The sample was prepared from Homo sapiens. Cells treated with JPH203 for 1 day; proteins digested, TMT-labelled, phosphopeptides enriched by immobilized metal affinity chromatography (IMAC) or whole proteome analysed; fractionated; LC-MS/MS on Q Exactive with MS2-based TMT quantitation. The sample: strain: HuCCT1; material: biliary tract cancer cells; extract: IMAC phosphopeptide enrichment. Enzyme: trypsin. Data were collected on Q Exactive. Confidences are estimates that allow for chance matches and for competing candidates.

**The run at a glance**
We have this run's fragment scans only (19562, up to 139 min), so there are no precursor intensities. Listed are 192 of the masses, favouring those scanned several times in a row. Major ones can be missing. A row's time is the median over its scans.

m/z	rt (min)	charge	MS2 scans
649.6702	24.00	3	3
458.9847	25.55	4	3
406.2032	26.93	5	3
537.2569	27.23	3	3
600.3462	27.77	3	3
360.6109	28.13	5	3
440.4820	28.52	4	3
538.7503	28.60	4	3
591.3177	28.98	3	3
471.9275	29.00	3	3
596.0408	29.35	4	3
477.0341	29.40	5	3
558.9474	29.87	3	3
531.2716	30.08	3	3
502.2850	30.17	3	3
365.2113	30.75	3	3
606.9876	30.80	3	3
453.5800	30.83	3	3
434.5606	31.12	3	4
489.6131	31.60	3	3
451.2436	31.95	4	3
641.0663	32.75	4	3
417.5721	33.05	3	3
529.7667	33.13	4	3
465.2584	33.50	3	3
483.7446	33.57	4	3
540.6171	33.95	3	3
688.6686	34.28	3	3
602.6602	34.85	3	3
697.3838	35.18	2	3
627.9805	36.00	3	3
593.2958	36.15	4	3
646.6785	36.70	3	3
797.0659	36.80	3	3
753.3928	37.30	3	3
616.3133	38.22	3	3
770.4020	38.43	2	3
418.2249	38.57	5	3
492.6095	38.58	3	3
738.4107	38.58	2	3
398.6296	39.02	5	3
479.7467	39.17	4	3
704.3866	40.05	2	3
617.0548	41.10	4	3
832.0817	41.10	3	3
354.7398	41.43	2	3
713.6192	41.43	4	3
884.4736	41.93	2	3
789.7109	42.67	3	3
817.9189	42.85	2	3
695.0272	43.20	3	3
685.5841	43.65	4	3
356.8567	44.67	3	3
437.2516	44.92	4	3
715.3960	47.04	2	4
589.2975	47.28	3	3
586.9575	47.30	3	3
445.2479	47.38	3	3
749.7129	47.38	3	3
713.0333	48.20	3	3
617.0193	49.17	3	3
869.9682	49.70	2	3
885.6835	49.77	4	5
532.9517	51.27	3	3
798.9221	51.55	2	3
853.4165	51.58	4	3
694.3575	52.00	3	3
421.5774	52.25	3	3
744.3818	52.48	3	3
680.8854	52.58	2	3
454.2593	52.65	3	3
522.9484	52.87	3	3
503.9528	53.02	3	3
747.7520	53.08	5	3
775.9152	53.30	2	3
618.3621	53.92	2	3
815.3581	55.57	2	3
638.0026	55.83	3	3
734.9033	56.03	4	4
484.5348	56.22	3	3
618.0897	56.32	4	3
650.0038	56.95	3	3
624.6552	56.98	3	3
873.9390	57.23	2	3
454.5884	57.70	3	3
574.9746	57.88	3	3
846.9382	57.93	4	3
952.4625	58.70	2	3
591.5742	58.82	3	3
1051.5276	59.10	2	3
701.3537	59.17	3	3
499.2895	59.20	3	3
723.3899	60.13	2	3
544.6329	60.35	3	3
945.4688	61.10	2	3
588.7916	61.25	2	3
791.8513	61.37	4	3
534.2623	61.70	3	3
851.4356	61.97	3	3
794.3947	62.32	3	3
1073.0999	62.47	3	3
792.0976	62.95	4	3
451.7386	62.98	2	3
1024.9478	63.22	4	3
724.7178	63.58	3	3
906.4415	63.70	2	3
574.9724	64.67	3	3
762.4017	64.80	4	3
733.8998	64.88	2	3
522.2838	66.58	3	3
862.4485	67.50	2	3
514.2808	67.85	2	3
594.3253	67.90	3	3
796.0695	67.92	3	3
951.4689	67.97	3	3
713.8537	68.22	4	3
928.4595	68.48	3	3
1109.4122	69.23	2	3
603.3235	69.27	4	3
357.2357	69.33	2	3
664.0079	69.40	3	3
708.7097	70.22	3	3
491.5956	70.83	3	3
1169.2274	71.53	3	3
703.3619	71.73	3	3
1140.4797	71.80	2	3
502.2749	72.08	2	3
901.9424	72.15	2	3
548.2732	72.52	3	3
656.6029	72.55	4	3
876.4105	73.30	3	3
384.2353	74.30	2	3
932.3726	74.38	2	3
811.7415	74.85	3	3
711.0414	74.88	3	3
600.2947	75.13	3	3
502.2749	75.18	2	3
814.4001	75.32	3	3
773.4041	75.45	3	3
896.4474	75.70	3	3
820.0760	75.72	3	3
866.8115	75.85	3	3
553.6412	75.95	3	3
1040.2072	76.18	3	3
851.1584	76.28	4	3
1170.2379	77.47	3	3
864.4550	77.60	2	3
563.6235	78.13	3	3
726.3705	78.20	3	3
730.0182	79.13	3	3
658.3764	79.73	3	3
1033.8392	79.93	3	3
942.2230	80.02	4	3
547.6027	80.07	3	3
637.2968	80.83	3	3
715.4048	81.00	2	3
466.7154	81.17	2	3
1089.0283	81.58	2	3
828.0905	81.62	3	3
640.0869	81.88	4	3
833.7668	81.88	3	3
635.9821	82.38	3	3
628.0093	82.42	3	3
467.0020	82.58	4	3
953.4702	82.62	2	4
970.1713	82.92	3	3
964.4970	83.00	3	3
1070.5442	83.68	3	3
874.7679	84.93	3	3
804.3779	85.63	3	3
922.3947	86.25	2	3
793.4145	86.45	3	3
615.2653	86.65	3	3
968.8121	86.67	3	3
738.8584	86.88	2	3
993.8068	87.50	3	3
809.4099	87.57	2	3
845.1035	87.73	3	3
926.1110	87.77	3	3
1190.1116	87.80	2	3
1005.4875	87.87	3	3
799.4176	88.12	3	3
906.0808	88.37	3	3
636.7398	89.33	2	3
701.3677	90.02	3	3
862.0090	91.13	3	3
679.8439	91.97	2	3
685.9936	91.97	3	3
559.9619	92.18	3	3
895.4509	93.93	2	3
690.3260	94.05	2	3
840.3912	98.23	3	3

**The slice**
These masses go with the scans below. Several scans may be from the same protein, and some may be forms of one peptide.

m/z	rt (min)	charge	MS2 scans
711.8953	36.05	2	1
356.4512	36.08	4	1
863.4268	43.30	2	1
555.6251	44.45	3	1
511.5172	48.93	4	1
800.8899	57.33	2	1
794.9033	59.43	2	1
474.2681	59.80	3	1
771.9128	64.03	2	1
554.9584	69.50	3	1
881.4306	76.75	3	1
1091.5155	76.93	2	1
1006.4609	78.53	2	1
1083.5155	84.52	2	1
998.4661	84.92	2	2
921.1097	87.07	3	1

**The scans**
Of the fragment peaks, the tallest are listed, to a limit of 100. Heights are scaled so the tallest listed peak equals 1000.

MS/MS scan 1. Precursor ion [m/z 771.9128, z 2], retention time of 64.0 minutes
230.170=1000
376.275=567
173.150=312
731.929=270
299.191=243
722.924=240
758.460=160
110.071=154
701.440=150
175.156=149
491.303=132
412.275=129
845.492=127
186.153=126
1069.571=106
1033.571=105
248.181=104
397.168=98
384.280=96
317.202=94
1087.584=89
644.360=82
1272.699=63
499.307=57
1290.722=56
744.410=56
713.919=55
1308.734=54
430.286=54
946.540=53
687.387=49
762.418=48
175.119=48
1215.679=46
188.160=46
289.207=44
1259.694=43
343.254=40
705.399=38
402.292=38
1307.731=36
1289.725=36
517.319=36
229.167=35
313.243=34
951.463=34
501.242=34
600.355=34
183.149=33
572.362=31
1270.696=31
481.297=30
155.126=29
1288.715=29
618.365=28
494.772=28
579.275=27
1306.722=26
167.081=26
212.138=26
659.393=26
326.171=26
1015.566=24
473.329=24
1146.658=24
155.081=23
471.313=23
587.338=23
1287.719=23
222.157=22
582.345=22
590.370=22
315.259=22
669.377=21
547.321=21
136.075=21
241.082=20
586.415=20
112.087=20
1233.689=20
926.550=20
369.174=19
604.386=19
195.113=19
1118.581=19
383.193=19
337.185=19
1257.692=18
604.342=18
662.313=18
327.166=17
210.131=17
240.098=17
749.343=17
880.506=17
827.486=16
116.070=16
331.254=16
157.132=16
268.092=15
Ranked matches:
#1 [+229.1629]-S[+79.9663]ISTSGPLDK[+229.1629] - 99%
Marked peaks: 230.170 is cleaved tag; 376.275 is y1; 722.924 is p-98^2+; 758.460 is y5; 701.440 is y4; 491.303 is y2; 412.275 is b2-98; 845.492 is y6; 1069.571 is b9-98; 1033.571 is y8; 397.168 is b1; 499.307 is b3-98; 744.410 is b6-98; 946.540 is y7; 687.387 is b5-98; 600.355 is b4-98; 579.275 is b3-18; 326.171 is int(PLD); 1015.566 is y8-18; 1146.658 is y9; 369.174 is a1; 604.386 is y3; 383.193 is int(GPLD); 827.486 is y6-18

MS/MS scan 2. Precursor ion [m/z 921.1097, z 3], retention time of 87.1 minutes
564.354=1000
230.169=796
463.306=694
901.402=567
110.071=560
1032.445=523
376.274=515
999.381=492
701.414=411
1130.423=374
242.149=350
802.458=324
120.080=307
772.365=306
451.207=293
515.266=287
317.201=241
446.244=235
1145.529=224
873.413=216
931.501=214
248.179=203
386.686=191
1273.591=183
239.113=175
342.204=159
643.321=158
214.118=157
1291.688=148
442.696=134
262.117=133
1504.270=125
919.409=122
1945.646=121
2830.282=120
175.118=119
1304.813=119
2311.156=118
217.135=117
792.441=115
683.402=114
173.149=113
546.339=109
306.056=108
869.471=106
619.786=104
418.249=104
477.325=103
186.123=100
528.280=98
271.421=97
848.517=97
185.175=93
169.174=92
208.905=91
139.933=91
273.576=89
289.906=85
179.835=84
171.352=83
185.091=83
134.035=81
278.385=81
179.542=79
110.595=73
Ranked matches:
#1 [+229.1629]-SES[+79.9663]QEEMLQVFNVETHTSK[+229.1629] - 99%
Marked peaks: 564.354 is y3; 230.169 is cleaved tag; 463.306 is y2; 901.402 is b6-98; 110.071 is H immonium; 1032.445 is b7-98; 376.274 is y1; 999.381 is b6; 701.414 is y4; 1130.423 is b7; 242.149 is int(LQ); 802.458 is y5; 120.080 is F immonium; 772.365 is b5-98; 515.266 is b3-98; 317.201 is b1; 446.244 is b2; 1145.529 is b8-98; 931.501 is y6; 1273.591 is b9-98; 239.113 is int(TH); 342.204 is y4-18^2+; 643.321 is b4-98; 214.118 is int(NV); 1291.688 is y9; 262.117 is int(FN); 683.402 is y4-18; 546.339 is y3-18; 418.249 is a2; 186.123 is int(NV-28)

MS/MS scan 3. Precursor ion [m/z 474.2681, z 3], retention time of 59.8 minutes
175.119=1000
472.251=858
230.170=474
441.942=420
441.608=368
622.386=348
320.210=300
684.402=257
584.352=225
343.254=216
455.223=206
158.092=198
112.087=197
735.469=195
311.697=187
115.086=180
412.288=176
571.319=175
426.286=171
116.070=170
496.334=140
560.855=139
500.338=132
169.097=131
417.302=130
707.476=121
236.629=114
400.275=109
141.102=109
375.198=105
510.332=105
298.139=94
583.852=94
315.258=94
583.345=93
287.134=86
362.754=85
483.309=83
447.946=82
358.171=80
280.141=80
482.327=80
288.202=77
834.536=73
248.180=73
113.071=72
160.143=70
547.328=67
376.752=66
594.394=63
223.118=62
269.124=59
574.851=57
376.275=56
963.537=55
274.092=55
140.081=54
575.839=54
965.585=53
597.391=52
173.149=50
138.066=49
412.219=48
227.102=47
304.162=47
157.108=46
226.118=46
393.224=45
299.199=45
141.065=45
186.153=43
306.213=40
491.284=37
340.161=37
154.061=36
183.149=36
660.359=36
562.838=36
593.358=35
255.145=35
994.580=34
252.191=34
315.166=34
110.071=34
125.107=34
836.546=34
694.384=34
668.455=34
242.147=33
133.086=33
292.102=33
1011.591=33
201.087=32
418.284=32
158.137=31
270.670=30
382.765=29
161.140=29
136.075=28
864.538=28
Ranked matches:
#1 [+229.1629]-LGT[+79.9663]RLVPAER - 99%
Marked peaks: 175.119 is y1; 472.251 is y4; 230.170 is cleaved tag; 441.942 is p-98^3+ isotope; 441.608 is p-98^3+; 320.210 is b4-98^2+; 684.402 is y6; 343.254 is b1; 455.223 is y4-17; 158.092 is y1-17; 112.087 is R-17 immonium; 571.319 is y5; 426.286 is b6-98^2+; 169.097 is int(PA); 236.629 is y4^2+; 400.275 is b2; 141.102 is int(PA-28); 375.198 is y3; 510.332 is b8-98^2+; 298.139 is int(PAE); 315.258 is a1; 287.134 is y2-17; 483.309 is b3-98; 358.171 is y3-17; 376.752 is b5-98^2+; 574.851 is b9-98^2+; 304.162 is y2; 157.108 is y1-18; 201.087 is int(AE)

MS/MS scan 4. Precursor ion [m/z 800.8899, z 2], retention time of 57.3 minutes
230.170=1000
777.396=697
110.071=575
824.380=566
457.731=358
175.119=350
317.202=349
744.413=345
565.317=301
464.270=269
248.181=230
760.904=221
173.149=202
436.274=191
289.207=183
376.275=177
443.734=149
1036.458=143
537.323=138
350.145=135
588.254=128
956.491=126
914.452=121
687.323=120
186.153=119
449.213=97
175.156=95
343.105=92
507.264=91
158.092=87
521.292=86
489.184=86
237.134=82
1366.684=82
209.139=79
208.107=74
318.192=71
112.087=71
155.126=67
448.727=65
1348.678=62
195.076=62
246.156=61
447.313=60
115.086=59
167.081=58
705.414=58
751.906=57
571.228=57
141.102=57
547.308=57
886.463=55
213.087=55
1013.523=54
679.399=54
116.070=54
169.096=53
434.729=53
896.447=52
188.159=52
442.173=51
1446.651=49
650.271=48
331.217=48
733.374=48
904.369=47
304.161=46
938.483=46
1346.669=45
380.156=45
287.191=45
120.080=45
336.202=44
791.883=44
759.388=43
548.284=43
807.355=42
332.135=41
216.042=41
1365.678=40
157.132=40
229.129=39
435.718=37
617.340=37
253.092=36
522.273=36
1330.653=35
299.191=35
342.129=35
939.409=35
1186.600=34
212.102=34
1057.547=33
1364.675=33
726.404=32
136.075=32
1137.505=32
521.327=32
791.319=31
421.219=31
Ranked matches:
#1 [+229.1629]-SFTPDHVVY[+79.9663]AR - 99%
Marked peaks: 230.170 is cleaved tag; 777.396 is b5; 110.071 is H immonium; 824.380 is y6; 457.731 is b6^2+; 175.119 is y1; 317.202 is b1; 565.317 is b3; 464.270 is b2; 436.274 is a2; 289.207 is a1; 1036.458 is y8; 537.323 is a3; 350.145 is int(PDH); 588.254 is y4; 914.452 is b6; 687.323 is y5; 449.213 is int(PDHV); 343.105 is int(VY[+79.9663]); 507.264 is b7^2+; 158.092 is y1-17; 489.184 is y3; 237.134 is int(HV); 209.139 is int(HV-28); 112.087 is R-17 immonium; 448.727 is b6-18^2+; 246.156 is y2; 751.906 is p-98^2+; 571.228 is y4-17; 547.308 is b3-18; 886.463 is a6; 213.087 is int(PD); 1013.523 is b7; 896.447 is b6-18; 442.173 is int(VVY[+79.9663]); 120.080 is F immonium; 336.202 is int(HVV); 791.883 is p-18^2+; 759.388 is b5-18; 548.284 is int(PDHVV); 807.355 is y6-17; 216.042 is Y(ph) immonium; 229.129 is y2-17; 253.092 is int(DH); 939.409 is y7; 136.075 is Y immonium; 1137.505 is y9

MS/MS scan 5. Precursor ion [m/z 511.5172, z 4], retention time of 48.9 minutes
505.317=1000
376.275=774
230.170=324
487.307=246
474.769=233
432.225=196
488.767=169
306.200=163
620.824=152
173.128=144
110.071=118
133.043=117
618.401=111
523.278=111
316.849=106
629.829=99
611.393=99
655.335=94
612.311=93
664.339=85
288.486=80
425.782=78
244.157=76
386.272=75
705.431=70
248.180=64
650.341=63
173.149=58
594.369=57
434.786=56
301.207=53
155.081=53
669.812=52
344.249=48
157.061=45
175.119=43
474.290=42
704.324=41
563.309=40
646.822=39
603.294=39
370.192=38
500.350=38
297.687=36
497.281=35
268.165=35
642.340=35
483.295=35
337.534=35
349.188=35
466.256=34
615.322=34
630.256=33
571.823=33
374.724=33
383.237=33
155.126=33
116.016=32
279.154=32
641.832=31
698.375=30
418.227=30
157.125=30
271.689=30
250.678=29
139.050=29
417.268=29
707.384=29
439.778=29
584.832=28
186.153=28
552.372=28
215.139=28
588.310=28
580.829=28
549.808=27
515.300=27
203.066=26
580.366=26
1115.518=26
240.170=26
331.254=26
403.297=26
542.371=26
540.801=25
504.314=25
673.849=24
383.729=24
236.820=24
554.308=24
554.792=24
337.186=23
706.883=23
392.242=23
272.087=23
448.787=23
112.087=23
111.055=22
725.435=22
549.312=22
Ranked matches:
#1 [+229.1629]-RRS[+79.9663]PGLC[+57.0215]SDSLEK[+229.1629] - 99%
Marked peaks: 505.317 is y2; 376.275 is y1; 230.170 is cleaved tag; 487.307 is y2-18; 432.225 is b5^2+; 488.767 is b6^2+; 306.200 is b3-98^2+; 620.824 is b9-98^2+; 133.043 is C(cam) immonium; 618.401 is y3; 611.393 is b3-98; 664.339 is b10-98^2+; 288.486 is b5^3+; 244.157 is y2-18^2+; 386.272 is b1; 705.431 is y4; 155.081 is int(PG); 669.812 is b9^2+; 704.324 is b10-18^2+; 563.309 is b8-98^2+; 603.294 is b8-18^2+; 268.165 is int(PGL); 630.256 is int(PGLC[+57.0215]SD); 383.237 is b5-98^2+; 271.689 is b2^2+; 439.778 is b6-98^2+; 203.066 is int(SD); 542.371 is b2; 112.087 is R-17 immonium

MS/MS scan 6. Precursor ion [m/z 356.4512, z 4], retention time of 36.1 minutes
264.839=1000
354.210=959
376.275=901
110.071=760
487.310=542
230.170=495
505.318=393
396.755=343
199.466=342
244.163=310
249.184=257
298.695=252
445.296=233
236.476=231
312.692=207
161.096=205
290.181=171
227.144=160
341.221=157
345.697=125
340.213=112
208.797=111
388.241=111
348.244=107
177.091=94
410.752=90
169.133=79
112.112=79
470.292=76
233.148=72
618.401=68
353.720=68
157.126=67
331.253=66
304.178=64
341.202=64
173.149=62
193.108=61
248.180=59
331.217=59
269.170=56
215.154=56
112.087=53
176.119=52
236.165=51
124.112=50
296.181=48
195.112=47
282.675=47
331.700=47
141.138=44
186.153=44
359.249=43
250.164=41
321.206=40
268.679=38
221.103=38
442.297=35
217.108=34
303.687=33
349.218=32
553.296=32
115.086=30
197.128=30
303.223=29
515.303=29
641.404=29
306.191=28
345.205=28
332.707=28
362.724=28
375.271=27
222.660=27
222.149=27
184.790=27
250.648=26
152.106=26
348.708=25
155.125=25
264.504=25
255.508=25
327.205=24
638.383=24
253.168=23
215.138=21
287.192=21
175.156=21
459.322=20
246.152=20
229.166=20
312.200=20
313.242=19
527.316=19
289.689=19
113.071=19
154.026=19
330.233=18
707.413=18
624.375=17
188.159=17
Ranked matches:
#1 [+229.1629]-TRHT[+79.9663]LEK[+229.1629] - 99%
Marked peaks: 354.210 is b4-98^2+; 376.275 is y1; 110.071 is H immonium; 487.310 is y2-18; 230.170 is cleaved tag; 505.318 is y2; 244.163 is b2^2+; 312.692 is b3^2+; 208.797 is b3^3+; 410.752 is b5-98^2+; 470.292 is b2-17; 618.401 is y3; 304.178 is b3-17^2+; 331.217 is b1; 112.087 is R-17 immonium; 359.249 is y1-17; 303.687 is b3-18^2+; 303.223 is a1; 459.322 is a2; 707.413 is b4-98; 624.375 is b3

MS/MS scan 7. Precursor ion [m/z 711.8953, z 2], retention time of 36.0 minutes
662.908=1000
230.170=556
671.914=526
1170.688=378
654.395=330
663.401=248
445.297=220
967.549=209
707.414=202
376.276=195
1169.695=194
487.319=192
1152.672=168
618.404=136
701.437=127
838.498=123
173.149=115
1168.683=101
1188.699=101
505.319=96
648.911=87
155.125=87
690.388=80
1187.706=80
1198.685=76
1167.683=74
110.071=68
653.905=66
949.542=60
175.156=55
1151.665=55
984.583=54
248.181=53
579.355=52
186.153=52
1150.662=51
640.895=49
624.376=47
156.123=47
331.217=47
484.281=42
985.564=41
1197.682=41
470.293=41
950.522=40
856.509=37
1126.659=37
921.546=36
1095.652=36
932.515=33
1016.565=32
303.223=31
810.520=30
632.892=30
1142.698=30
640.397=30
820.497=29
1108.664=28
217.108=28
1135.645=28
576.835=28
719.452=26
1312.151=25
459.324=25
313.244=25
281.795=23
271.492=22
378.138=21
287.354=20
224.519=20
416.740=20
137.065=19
Same neutral mass as scan 6, in a different charge state and at about the same time. Shared peaks include scan 6's b1, b3, y1, y2 and y3.
Ranked matches:
#1 [+229.1629]-TRHT[+79.9663]LEK[+229.1629] - 99%
Marked peaks: 662.908 is p-98^2+; 230.170 is cleaved tag; 707.414 is b4-98; 376.276 is y1; 487.319 is b2; 618.404 is y3; 701.437 is y4-98; 838.498 is y5-98; 505.319 is y2; 110.071 is H immonium; 949.542 is b6-98; 624.376 is b3; 331.217 is b1; 470.293 is b2-17; 303.223 is a1; 820.497 is b5-98; 459.324 is a2

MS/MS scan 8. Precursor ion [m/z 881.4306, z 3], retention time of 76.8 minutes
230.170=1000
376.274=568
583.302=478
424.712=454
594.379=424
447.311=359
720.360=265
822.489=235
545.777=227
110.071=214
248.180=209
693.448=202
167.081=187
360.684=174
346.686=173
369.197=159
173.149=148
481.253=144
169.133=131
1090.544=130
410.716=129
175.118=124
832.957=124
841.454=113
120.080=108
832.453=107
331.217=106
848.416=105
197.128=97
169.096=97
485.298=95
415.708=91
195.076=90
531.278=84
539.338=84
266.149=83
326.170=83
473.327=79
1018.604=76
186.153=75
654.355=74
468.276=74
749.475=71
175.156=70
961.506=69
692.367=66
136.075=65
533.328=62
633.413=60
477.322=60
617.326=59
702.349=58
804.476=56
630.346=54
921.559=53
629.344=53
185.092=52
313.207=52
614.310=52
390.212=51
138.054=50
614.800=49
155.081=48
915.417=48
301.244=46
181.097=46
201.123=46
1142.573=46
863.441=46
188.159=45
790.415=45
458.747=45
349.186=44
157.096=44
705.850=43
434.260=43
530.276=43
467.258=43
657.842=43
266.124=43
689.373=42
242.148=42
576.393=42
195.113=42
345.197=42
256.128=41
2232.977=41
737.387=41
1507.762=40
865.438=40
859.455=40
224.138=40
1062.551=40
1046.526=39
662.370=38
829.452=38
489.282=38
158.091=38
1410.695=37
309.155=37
Ranked matches:
#1 [+229.1629]-THDHQLES[+79.9663]SLS[+79.9663]PVEVFAK[+229.1629] - 40%
#2 [+229.1629]-THDHQLESS[+79.9663]LS[+79.9663]PVEVFAK[+229.1629] - 40%
#3 [+229.1629]-THDHQLES[+79.9663]S[+79.9663]LSPVEVFAK[+229.1629] - 15%
Same sequence; the site is what is uncertain.
Marked peaks (top candidate): 230.170 is cleaved tag; 376.274 is y1; 583.302 is b3; 424.712 is b5^2+; 594.379 is y3; 447.311 is y2; 720.360 is b4; 822.489 is y5; 545.777 is b7^2+; 110.071 is H immonium; 693.448 is y4; 360.684 is b4^2+; 481.253 is b6^2+; 169.133 is int(PV-28); 1090.544 is b7; 120.080 is F immonium; 331.217 is b1; 848.416 is b5; 197.128 is int(PV); 415.708 is b5-18^2+; 326.170 is int(PVE); 1018.604 is y7; 468.276 is b2; 961.506 is b6; 692.367 is a4; 702.349 is b4-18; 804.476 is y5-18; 921.559 is y6; 201.123 is int(SL); 266.124 is int(HQ); 242.148 is int(QL); 1062.551 is a7

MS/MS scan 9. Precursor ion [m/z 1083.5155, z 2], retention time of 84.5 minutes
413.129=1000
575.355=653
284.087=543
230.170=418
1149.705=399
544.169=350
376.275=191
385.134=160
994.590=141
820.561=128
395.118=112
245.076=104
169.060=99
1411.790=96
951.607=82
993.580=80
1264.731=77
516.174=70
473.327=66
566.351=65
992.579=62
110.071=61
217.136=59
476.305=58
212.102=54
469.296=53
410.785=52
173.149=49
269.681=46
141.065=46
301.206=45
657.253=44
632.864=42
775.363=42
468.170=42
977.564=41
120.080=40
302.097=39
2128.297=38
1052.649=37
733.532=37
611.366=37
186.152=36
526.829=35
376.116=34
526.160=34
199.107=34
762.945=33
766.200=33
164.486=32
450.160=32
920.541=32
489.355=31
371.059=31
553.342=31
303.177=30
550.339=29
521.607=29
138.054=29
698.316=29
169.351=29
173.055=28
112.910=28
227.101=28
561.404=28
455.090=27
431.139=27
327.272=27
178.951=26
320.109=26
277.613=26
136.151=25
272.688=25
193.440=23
Ranked matches:
#1 [+42.0106]-S[+79.9663]GDEMIFDPTMSK[+229.1629]K[+229.1629] - 99%
Marked peaks: 413.129 is b4-98; 284.087 is b3-98; 230.170 is cleaved tag; 1149.705 is y6; 544.169 is b5-98; 376.275 is y1; 820.561 is y3; 245.076 is int(DE); 169.060 is b2-98; 1411.790 is y8; 951.607 is y4; 1264.731 is y7; 657.253 is b6-98; 632.864 is y7^2+; 120.080 is F immonium; 302.097 is int(GDE); 1052.649 is y5; 733.532 is y2; 376.116 is int(DEM); 199.107 is int(PT); 762.945 is y9^2+; 173.055 is int(GD)

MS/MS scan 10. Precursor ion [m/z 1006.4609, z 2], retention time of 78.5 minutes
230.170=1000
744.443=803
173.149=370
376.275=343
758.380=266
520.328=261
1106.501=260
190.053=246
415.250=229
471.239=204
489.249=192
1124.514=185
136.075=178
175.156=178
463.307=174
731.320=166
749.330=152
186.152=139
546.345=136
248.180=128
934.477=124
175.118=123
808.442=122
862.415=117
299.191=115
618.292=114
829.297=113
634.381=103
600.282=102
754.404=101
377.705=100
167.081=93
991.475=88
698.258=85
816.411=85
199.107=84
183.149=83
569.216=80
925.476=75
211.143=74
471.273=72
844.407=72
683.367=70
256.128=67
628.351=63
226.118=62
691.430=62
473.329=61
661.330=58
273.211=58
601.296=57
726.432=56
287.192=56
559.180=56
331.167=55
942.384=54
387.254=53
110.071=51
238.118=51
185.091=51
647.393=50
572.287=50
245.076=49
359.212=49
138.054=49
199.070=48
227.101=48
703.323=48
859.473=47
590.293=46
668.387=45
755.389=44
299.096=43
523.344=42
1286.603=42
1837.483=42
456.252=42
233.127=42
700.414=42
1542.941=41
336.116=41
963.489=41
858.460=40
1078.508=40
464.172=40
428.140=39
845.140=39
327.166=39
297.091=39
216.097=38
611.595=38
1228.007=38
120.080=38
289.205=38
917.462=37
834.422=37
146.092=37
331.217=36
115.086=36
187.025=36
Ranked matches:
#1 [+229.1629]-S[+79.9663]GDEMIFDPTM[+15.9949]SK[+229.1629] - 99%
Marked peaks: 230.170 is cleaved tag; 744.443 is y5-64; 376.275 is y1; 1106.501 is b8-98; 471.239 is b3-98; 463.307 is y2; 731.320 is b5-98; 546.345 is y3-64; 808.442 is y5; 829.297 is b5; 600.282 is b4-98; 991.475 is b7-98; 698.258 is b4; 569.216 is b3; 844.407 is b6-98; 942.384 is b6; 647.393 is y4-64; 859.473 is y6-64; 120.080 is F immonium

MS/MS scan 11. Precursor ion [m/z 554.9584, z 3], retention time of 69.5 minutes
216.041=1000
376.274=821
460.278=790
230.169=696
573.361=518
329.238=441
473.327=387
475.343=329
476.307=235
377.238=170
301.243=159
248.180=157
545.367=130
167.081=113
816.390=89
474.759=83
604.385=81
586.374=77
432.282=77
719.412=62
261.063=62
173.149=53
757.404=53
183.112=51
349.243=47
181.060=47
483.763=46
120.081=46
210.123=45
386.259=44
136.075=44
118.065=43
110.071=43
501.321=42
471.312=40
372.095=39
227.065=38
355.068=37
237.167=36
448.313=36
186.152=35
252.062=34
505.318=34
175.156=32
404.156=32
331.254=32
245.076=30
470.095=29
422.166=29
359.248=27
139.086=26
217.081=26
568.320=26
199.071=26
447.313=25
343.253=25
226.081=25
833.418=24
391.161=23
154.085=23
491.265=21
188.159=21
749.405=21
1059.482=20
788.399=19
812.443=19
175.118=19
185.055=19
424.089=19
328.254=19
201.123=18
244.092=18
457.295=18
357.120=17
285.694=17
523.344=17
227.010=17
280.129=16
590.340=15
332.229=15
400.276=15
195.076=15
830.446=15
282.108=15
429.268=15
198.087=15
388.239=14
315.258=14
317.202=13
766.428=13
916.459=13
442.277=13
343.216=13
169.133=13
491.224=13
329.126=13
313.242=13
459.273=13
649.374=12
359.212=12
Ranked matches:
#1 [+229.1629]-VMIY[+79.9663]QDEVK[+229.1629] - 99%
Marked peaks: 216.041 is Y(ph) immonium; 376.274 is y1; 460.278 is b2; 230.169 is cleaved tag; 573.361 is b3; 329.238 is b1; 475.343 is y2; 301.243 is a1; 545.367 is a3; 816.390 is b4; 604.385 is y3; 586.374 is y3-18; 432.282 is a2; 719.412 is y4; 136.075 is Y immonium; 372.095 is int(Y[+79.9663]Q); 227.065 is int(DE-18); 245.076 is int(DE); 359.248 is y1-17; 217.081 is int(DE-28); 1059.482 is b6; 788.399 is a4; 244.092 is int(QD); 357.120 is int(IY[+79.9663]); 830.446 is y5-17; 329.126 is int(IY[+79.9663]-28)

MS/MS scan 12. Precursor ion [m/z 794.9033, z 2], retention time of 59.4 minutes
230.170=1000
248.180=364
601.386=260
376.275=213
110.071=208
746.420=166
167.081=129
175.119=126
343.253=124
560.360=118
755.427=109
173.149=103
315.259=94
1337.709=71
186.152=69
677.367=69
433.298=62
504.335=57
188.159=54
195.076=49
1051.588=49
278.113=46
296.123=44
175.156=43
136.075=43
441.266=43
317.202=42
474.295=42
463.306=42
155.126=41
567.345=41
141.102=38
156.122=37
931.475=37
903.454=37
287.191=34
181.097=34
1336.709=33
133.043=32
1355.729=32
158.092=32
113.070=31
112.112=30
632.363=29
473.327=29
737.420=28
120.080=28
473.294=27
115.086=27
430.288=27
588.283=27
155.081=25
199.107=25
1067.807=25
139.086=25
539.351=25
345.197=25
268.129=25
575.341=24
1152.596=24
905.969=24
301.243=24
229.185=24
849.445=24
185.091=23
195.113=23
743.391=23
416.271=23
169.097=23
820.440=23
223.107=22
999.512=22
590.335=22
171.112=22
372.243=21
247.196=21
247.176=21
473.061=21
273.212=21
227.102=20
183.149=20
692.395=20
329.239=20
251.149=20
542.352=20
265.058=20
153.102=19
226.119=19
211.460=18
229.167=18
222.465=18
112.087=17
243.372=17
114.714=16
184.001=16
Ranked matches:
#1 [+229.1629]-LMTGSET[+79.9663]PSK[+229.1629] - 75%
#2 [+229.1629]-LMTGS[+79.9663]ETPSK[+229.1629] - 15%
Same sequence; the site is what is uncertain.
Marked peaks (top candidate): 230.170 is cleaved tag; 376.275 is y1; 343.253 is b1; 560.360 is y3; 315.259 is a1; 474.295 is b2; 463.306 is y2; 931.475 is b7-98; 632.363 is b4; 575.341 is b3; 542.352 is y3-18

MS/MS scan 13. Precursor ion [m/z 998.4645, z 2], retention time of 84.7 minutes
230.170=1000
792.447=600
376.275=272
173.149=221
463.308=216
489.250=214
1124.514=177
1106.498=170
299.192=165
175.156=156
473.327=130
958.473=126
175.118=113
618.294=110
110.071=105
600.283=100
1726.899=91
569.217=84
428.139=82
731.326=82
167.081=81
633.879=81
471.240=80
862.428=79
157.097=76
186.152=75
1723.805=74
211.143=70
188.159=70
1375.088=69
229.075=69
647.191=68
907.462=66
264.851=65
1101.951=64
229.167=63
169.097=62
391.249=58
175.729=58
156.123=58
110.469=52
Compared with scan 10, the neutral mass is about 15.99 Da lighter. The peaks in common include that scan's b3, y1 and y2. Shifted by that mass: that scan's y5 to 792.447.
Ranked matches:
#1 [+229.1629]-S[+79.9663]GDEMIFDPTMSK[+229.1629] - 99%
Marked peaks: 230.170 is cleaved tag; 792.447 is y5; 376.275 is y1; 463.308 is y2; 1106.498 is b8-98; 600.283 is b4-98; 569.217 is b3; 731.326 is b5-98; 471.240 is b3-98

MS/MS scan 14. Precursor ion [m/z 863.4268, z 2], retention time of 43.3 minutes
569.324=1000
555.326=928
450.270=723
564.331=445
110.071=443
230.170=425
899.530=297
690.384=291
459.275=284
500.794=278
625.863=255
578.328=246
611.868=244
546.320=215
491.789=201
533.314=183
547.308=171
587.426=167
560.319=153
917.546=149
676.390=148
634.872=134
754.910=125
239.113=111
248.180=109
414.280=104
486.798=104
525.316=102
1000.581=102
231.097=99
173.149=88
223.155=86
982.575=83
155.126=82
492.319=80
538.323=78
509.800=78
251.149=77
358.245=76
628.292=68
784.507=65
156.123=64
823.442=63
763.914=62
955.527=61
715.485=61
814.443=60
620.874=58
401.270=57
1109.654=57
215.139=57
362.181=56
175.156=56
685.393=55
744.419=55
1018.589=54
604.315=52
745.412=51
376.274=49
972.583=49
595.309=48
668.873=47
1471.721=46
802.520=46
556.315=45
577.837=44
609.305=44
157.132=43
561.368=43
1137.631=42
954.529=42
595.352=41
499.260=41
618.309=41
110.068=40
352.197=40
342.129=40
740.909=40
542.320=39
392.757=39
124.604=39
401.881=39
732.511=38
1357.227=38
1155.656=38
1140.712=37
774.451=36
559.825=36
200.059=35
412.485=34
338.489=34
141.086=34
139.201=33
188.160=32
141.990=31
Ranked matches:
#1 [+229.1629]-K[+229.1629]QSDT[+79.9663]HLEET - 95%
Marked peaks: 569.324 is b6-98^2+; 110.071 is H immonium; 230.170 is cleaved tag; 899.530 is b4-18; 690.384 is b8-98^2+; 500.794 is b5-98^2+; 625.863 is b7-98^2+; 587.426 is b1; 917.546 is b4; 754.910 is b9-98^2+; 1000.581 is b5-98; 231.097 is y2-18; 628.292 is y5; 784.507 is b3-18; 715.485 is b2; 814.443 is p-98^2+; 802.520 is b3; 609.305 is b6-18^2+; 1137.631 is b6-98; 618.309 is b6^2+

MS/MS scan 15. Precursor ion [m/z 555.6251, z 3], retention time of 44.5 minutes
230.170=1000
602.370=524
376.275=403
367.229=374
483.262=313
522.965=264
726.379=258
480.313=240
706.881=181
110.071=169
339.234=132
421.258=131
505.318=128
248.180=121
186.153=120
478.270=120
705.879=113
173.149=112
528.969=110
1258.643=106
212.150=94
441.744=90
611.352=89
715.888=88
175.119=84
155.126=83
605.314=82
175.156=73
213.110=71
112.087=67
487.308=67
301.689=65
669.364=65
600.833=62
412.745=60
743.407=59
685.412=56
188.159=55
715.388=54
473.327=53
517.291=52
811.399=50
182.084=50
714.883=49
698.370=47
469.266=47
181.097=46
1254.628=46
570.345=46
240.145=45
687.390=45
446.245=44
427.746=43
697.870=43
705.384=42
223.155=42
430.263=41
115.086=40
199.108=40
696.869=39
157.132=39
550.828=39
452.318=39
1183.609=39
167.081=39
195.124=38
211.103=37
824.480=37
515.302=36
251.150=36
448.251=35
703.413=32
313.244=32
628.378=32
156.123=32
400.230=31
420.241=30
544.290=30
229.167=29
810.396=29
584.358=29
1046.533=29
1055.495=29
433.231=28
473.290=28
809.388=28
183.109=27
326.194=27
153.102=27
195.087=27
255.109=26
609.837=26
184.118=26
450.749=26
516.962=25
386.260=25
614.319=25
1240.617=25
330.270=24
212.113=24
Ranked matches:
#1 [+229.1629]-HIMDRT[+79.9663]PEK[+229.1629] - 99%
Marked peaks: 230.170 is cleaved tag; 602.370 is y3; 376.275 is y1; 367.229 is b1; 483.262 is b6-98^2+; 522.965 is p-98^3+; 726.379 is b4; 480.313 is b2; 110.071 is H immonium; 339.234 is a1; 421.258 is y5-98^2+; 505.318 is y2; 441.744 is b5^2+; 611.352 is b3; 112.087 is R-17 immonium; 487.308 is y2-18; 301.689 is y3^2+; 600.833 is y8-98^2+; 685.412 is y4-98; 452.318 is a2; 544.290 is y7-98^2+; 584.358 is y3-18; 433.231 is b5-17^2+; 184.118 is b1^2+

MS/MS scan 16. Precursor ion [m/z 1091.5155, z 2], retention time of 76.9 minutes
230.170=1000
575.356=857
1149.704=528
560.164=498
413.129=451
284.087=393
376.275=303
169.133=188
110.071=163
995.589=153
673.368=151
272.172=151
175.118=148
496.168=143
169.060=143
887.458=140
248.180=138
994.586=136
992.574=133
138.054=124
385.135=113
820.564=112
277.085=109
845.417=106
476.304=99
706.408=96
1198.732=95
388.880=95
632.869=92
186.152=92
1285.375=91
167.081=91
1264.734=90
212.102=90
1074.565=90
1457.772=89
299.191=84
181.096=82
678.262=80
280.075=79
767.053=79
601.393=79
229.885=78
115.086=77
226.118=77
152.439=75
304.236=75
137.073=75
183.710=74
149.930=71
Relative to scan 9, the neutral mass is about 16.00 Da heavier. Shared peaks include scan 9's y1, y3, y6, y7 and y7^2+.
Ranked matches:
#1 [+42.0106]-S[+79.9663]GDEM[+15.9949]IFDPTMSK[+229.1629]K[+229.1629] - 99%
Marked peaks: 230.170 is cleaved tag; 1149.704 is y6; 560.164 is b5-98; 413.129 is b4-98; 284.087 is b3-98; 376.275 is y1; 169.060 is b2-98; 820.564 is y3; 706.408 is y8^2+; 632.869 is y7^2+; 1264.734 is y7

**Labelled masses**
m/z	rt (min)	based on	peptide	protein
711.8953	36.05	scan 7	[+229.1629]-TRHT[+79.9663]LEK[+229.1629]	CAVIN1
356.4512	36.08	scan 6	[+229.1629]-TRHT[+79.9663]LEK[+229.1629]	CAVIN1
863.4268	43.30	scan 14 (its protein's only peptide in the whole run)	[+229.1629]-K[+229.1629]QSDT[+79.9663]HLEET	CD274 (rests on one peptide)
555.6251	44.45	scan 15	[+229.1629]-HIMDRT[+79.9663]PEK[+229.1629]	BCAR3
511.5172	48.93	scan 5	[+229.1629]-RRS[+79.9663]PGLC[+57.0215]SDSLEK[+229.1629]	ZNF318
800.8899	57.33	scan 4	[+229.1629]-SFTPDHVVY[+79.9663]AR	CAVIN1
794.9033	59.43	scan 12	[+229.1629]-LMTGSET[+79.9663]PSK[+229.1629] (site uncertain)	ZNF318
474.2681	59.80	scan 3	[+229.1629]-LGT[+79.9663]RLVPAER	CAVIN1
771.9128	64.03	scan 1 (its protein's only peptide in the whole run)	[+229.1629]-S[+79.9663]ISTSGPLDK[+229.1629]	DENND4A (rests on one peptide)
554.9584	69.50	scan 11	[+229.1629]-VMIY[+79.9663]QDEVK[+229.1629]	CAVIN1
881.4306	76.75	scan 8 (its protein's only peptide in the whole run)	[+229.1629]-THDHQLES[+79.9663]SLS[+79.9663]PVEVFAK[+229.1629] (site uncertain)	DSN1 (rests on one peptide)
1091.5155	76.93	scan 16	[+42.0106]-S[+79.9663]GDEM[+15.9949]IFDPTMSK[+229.1629]K[+229.1629]	EIF2S2
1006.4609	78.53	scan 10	[+229.1629]-S[+79.9663]GDEMIFDPTM[+15.9949]SK[+229.1629]	EIF2S2
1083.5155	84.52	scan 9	[+42.0106]-S[+79.9663]GDEMIFDPTMSK[+229.1629]K[+229.1629]	EIF2S2
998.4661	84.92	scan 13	[+229.1629]-S[+79.9663]GDEMIFDPTMSK[+229.1629]	EIF2S2
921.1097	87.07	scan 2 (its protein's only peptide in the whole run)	[+229.1629]-SES[+79.9663]QEEMLQVFNVETHTSK[+229.1629]	HEATR1 (rests on one peptide)

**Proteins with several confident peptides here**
- Scans 3, 4, 6, 7 and 11: 4 peptides of Caveolae-associated protein 1 (CAVIN1, Q6NZI2). These scans cover residues 153-161, 266-272, 277-286 and 300-310 of its 390 residues.
- Scans 5 and 12: 2 peptides of Zinc finger protein 318 (ZNF318, Q5VUA4). These scans cover residues 134-146 and 1841-1850 of its 2279 residues.
- Scans 9, 10, 13 and 16: 2 peptides of Eukaryotic translation initiation factor 2 subunit 2 (EIF2S2, P20042). These scans cover residues 2-15 of its 333 residues.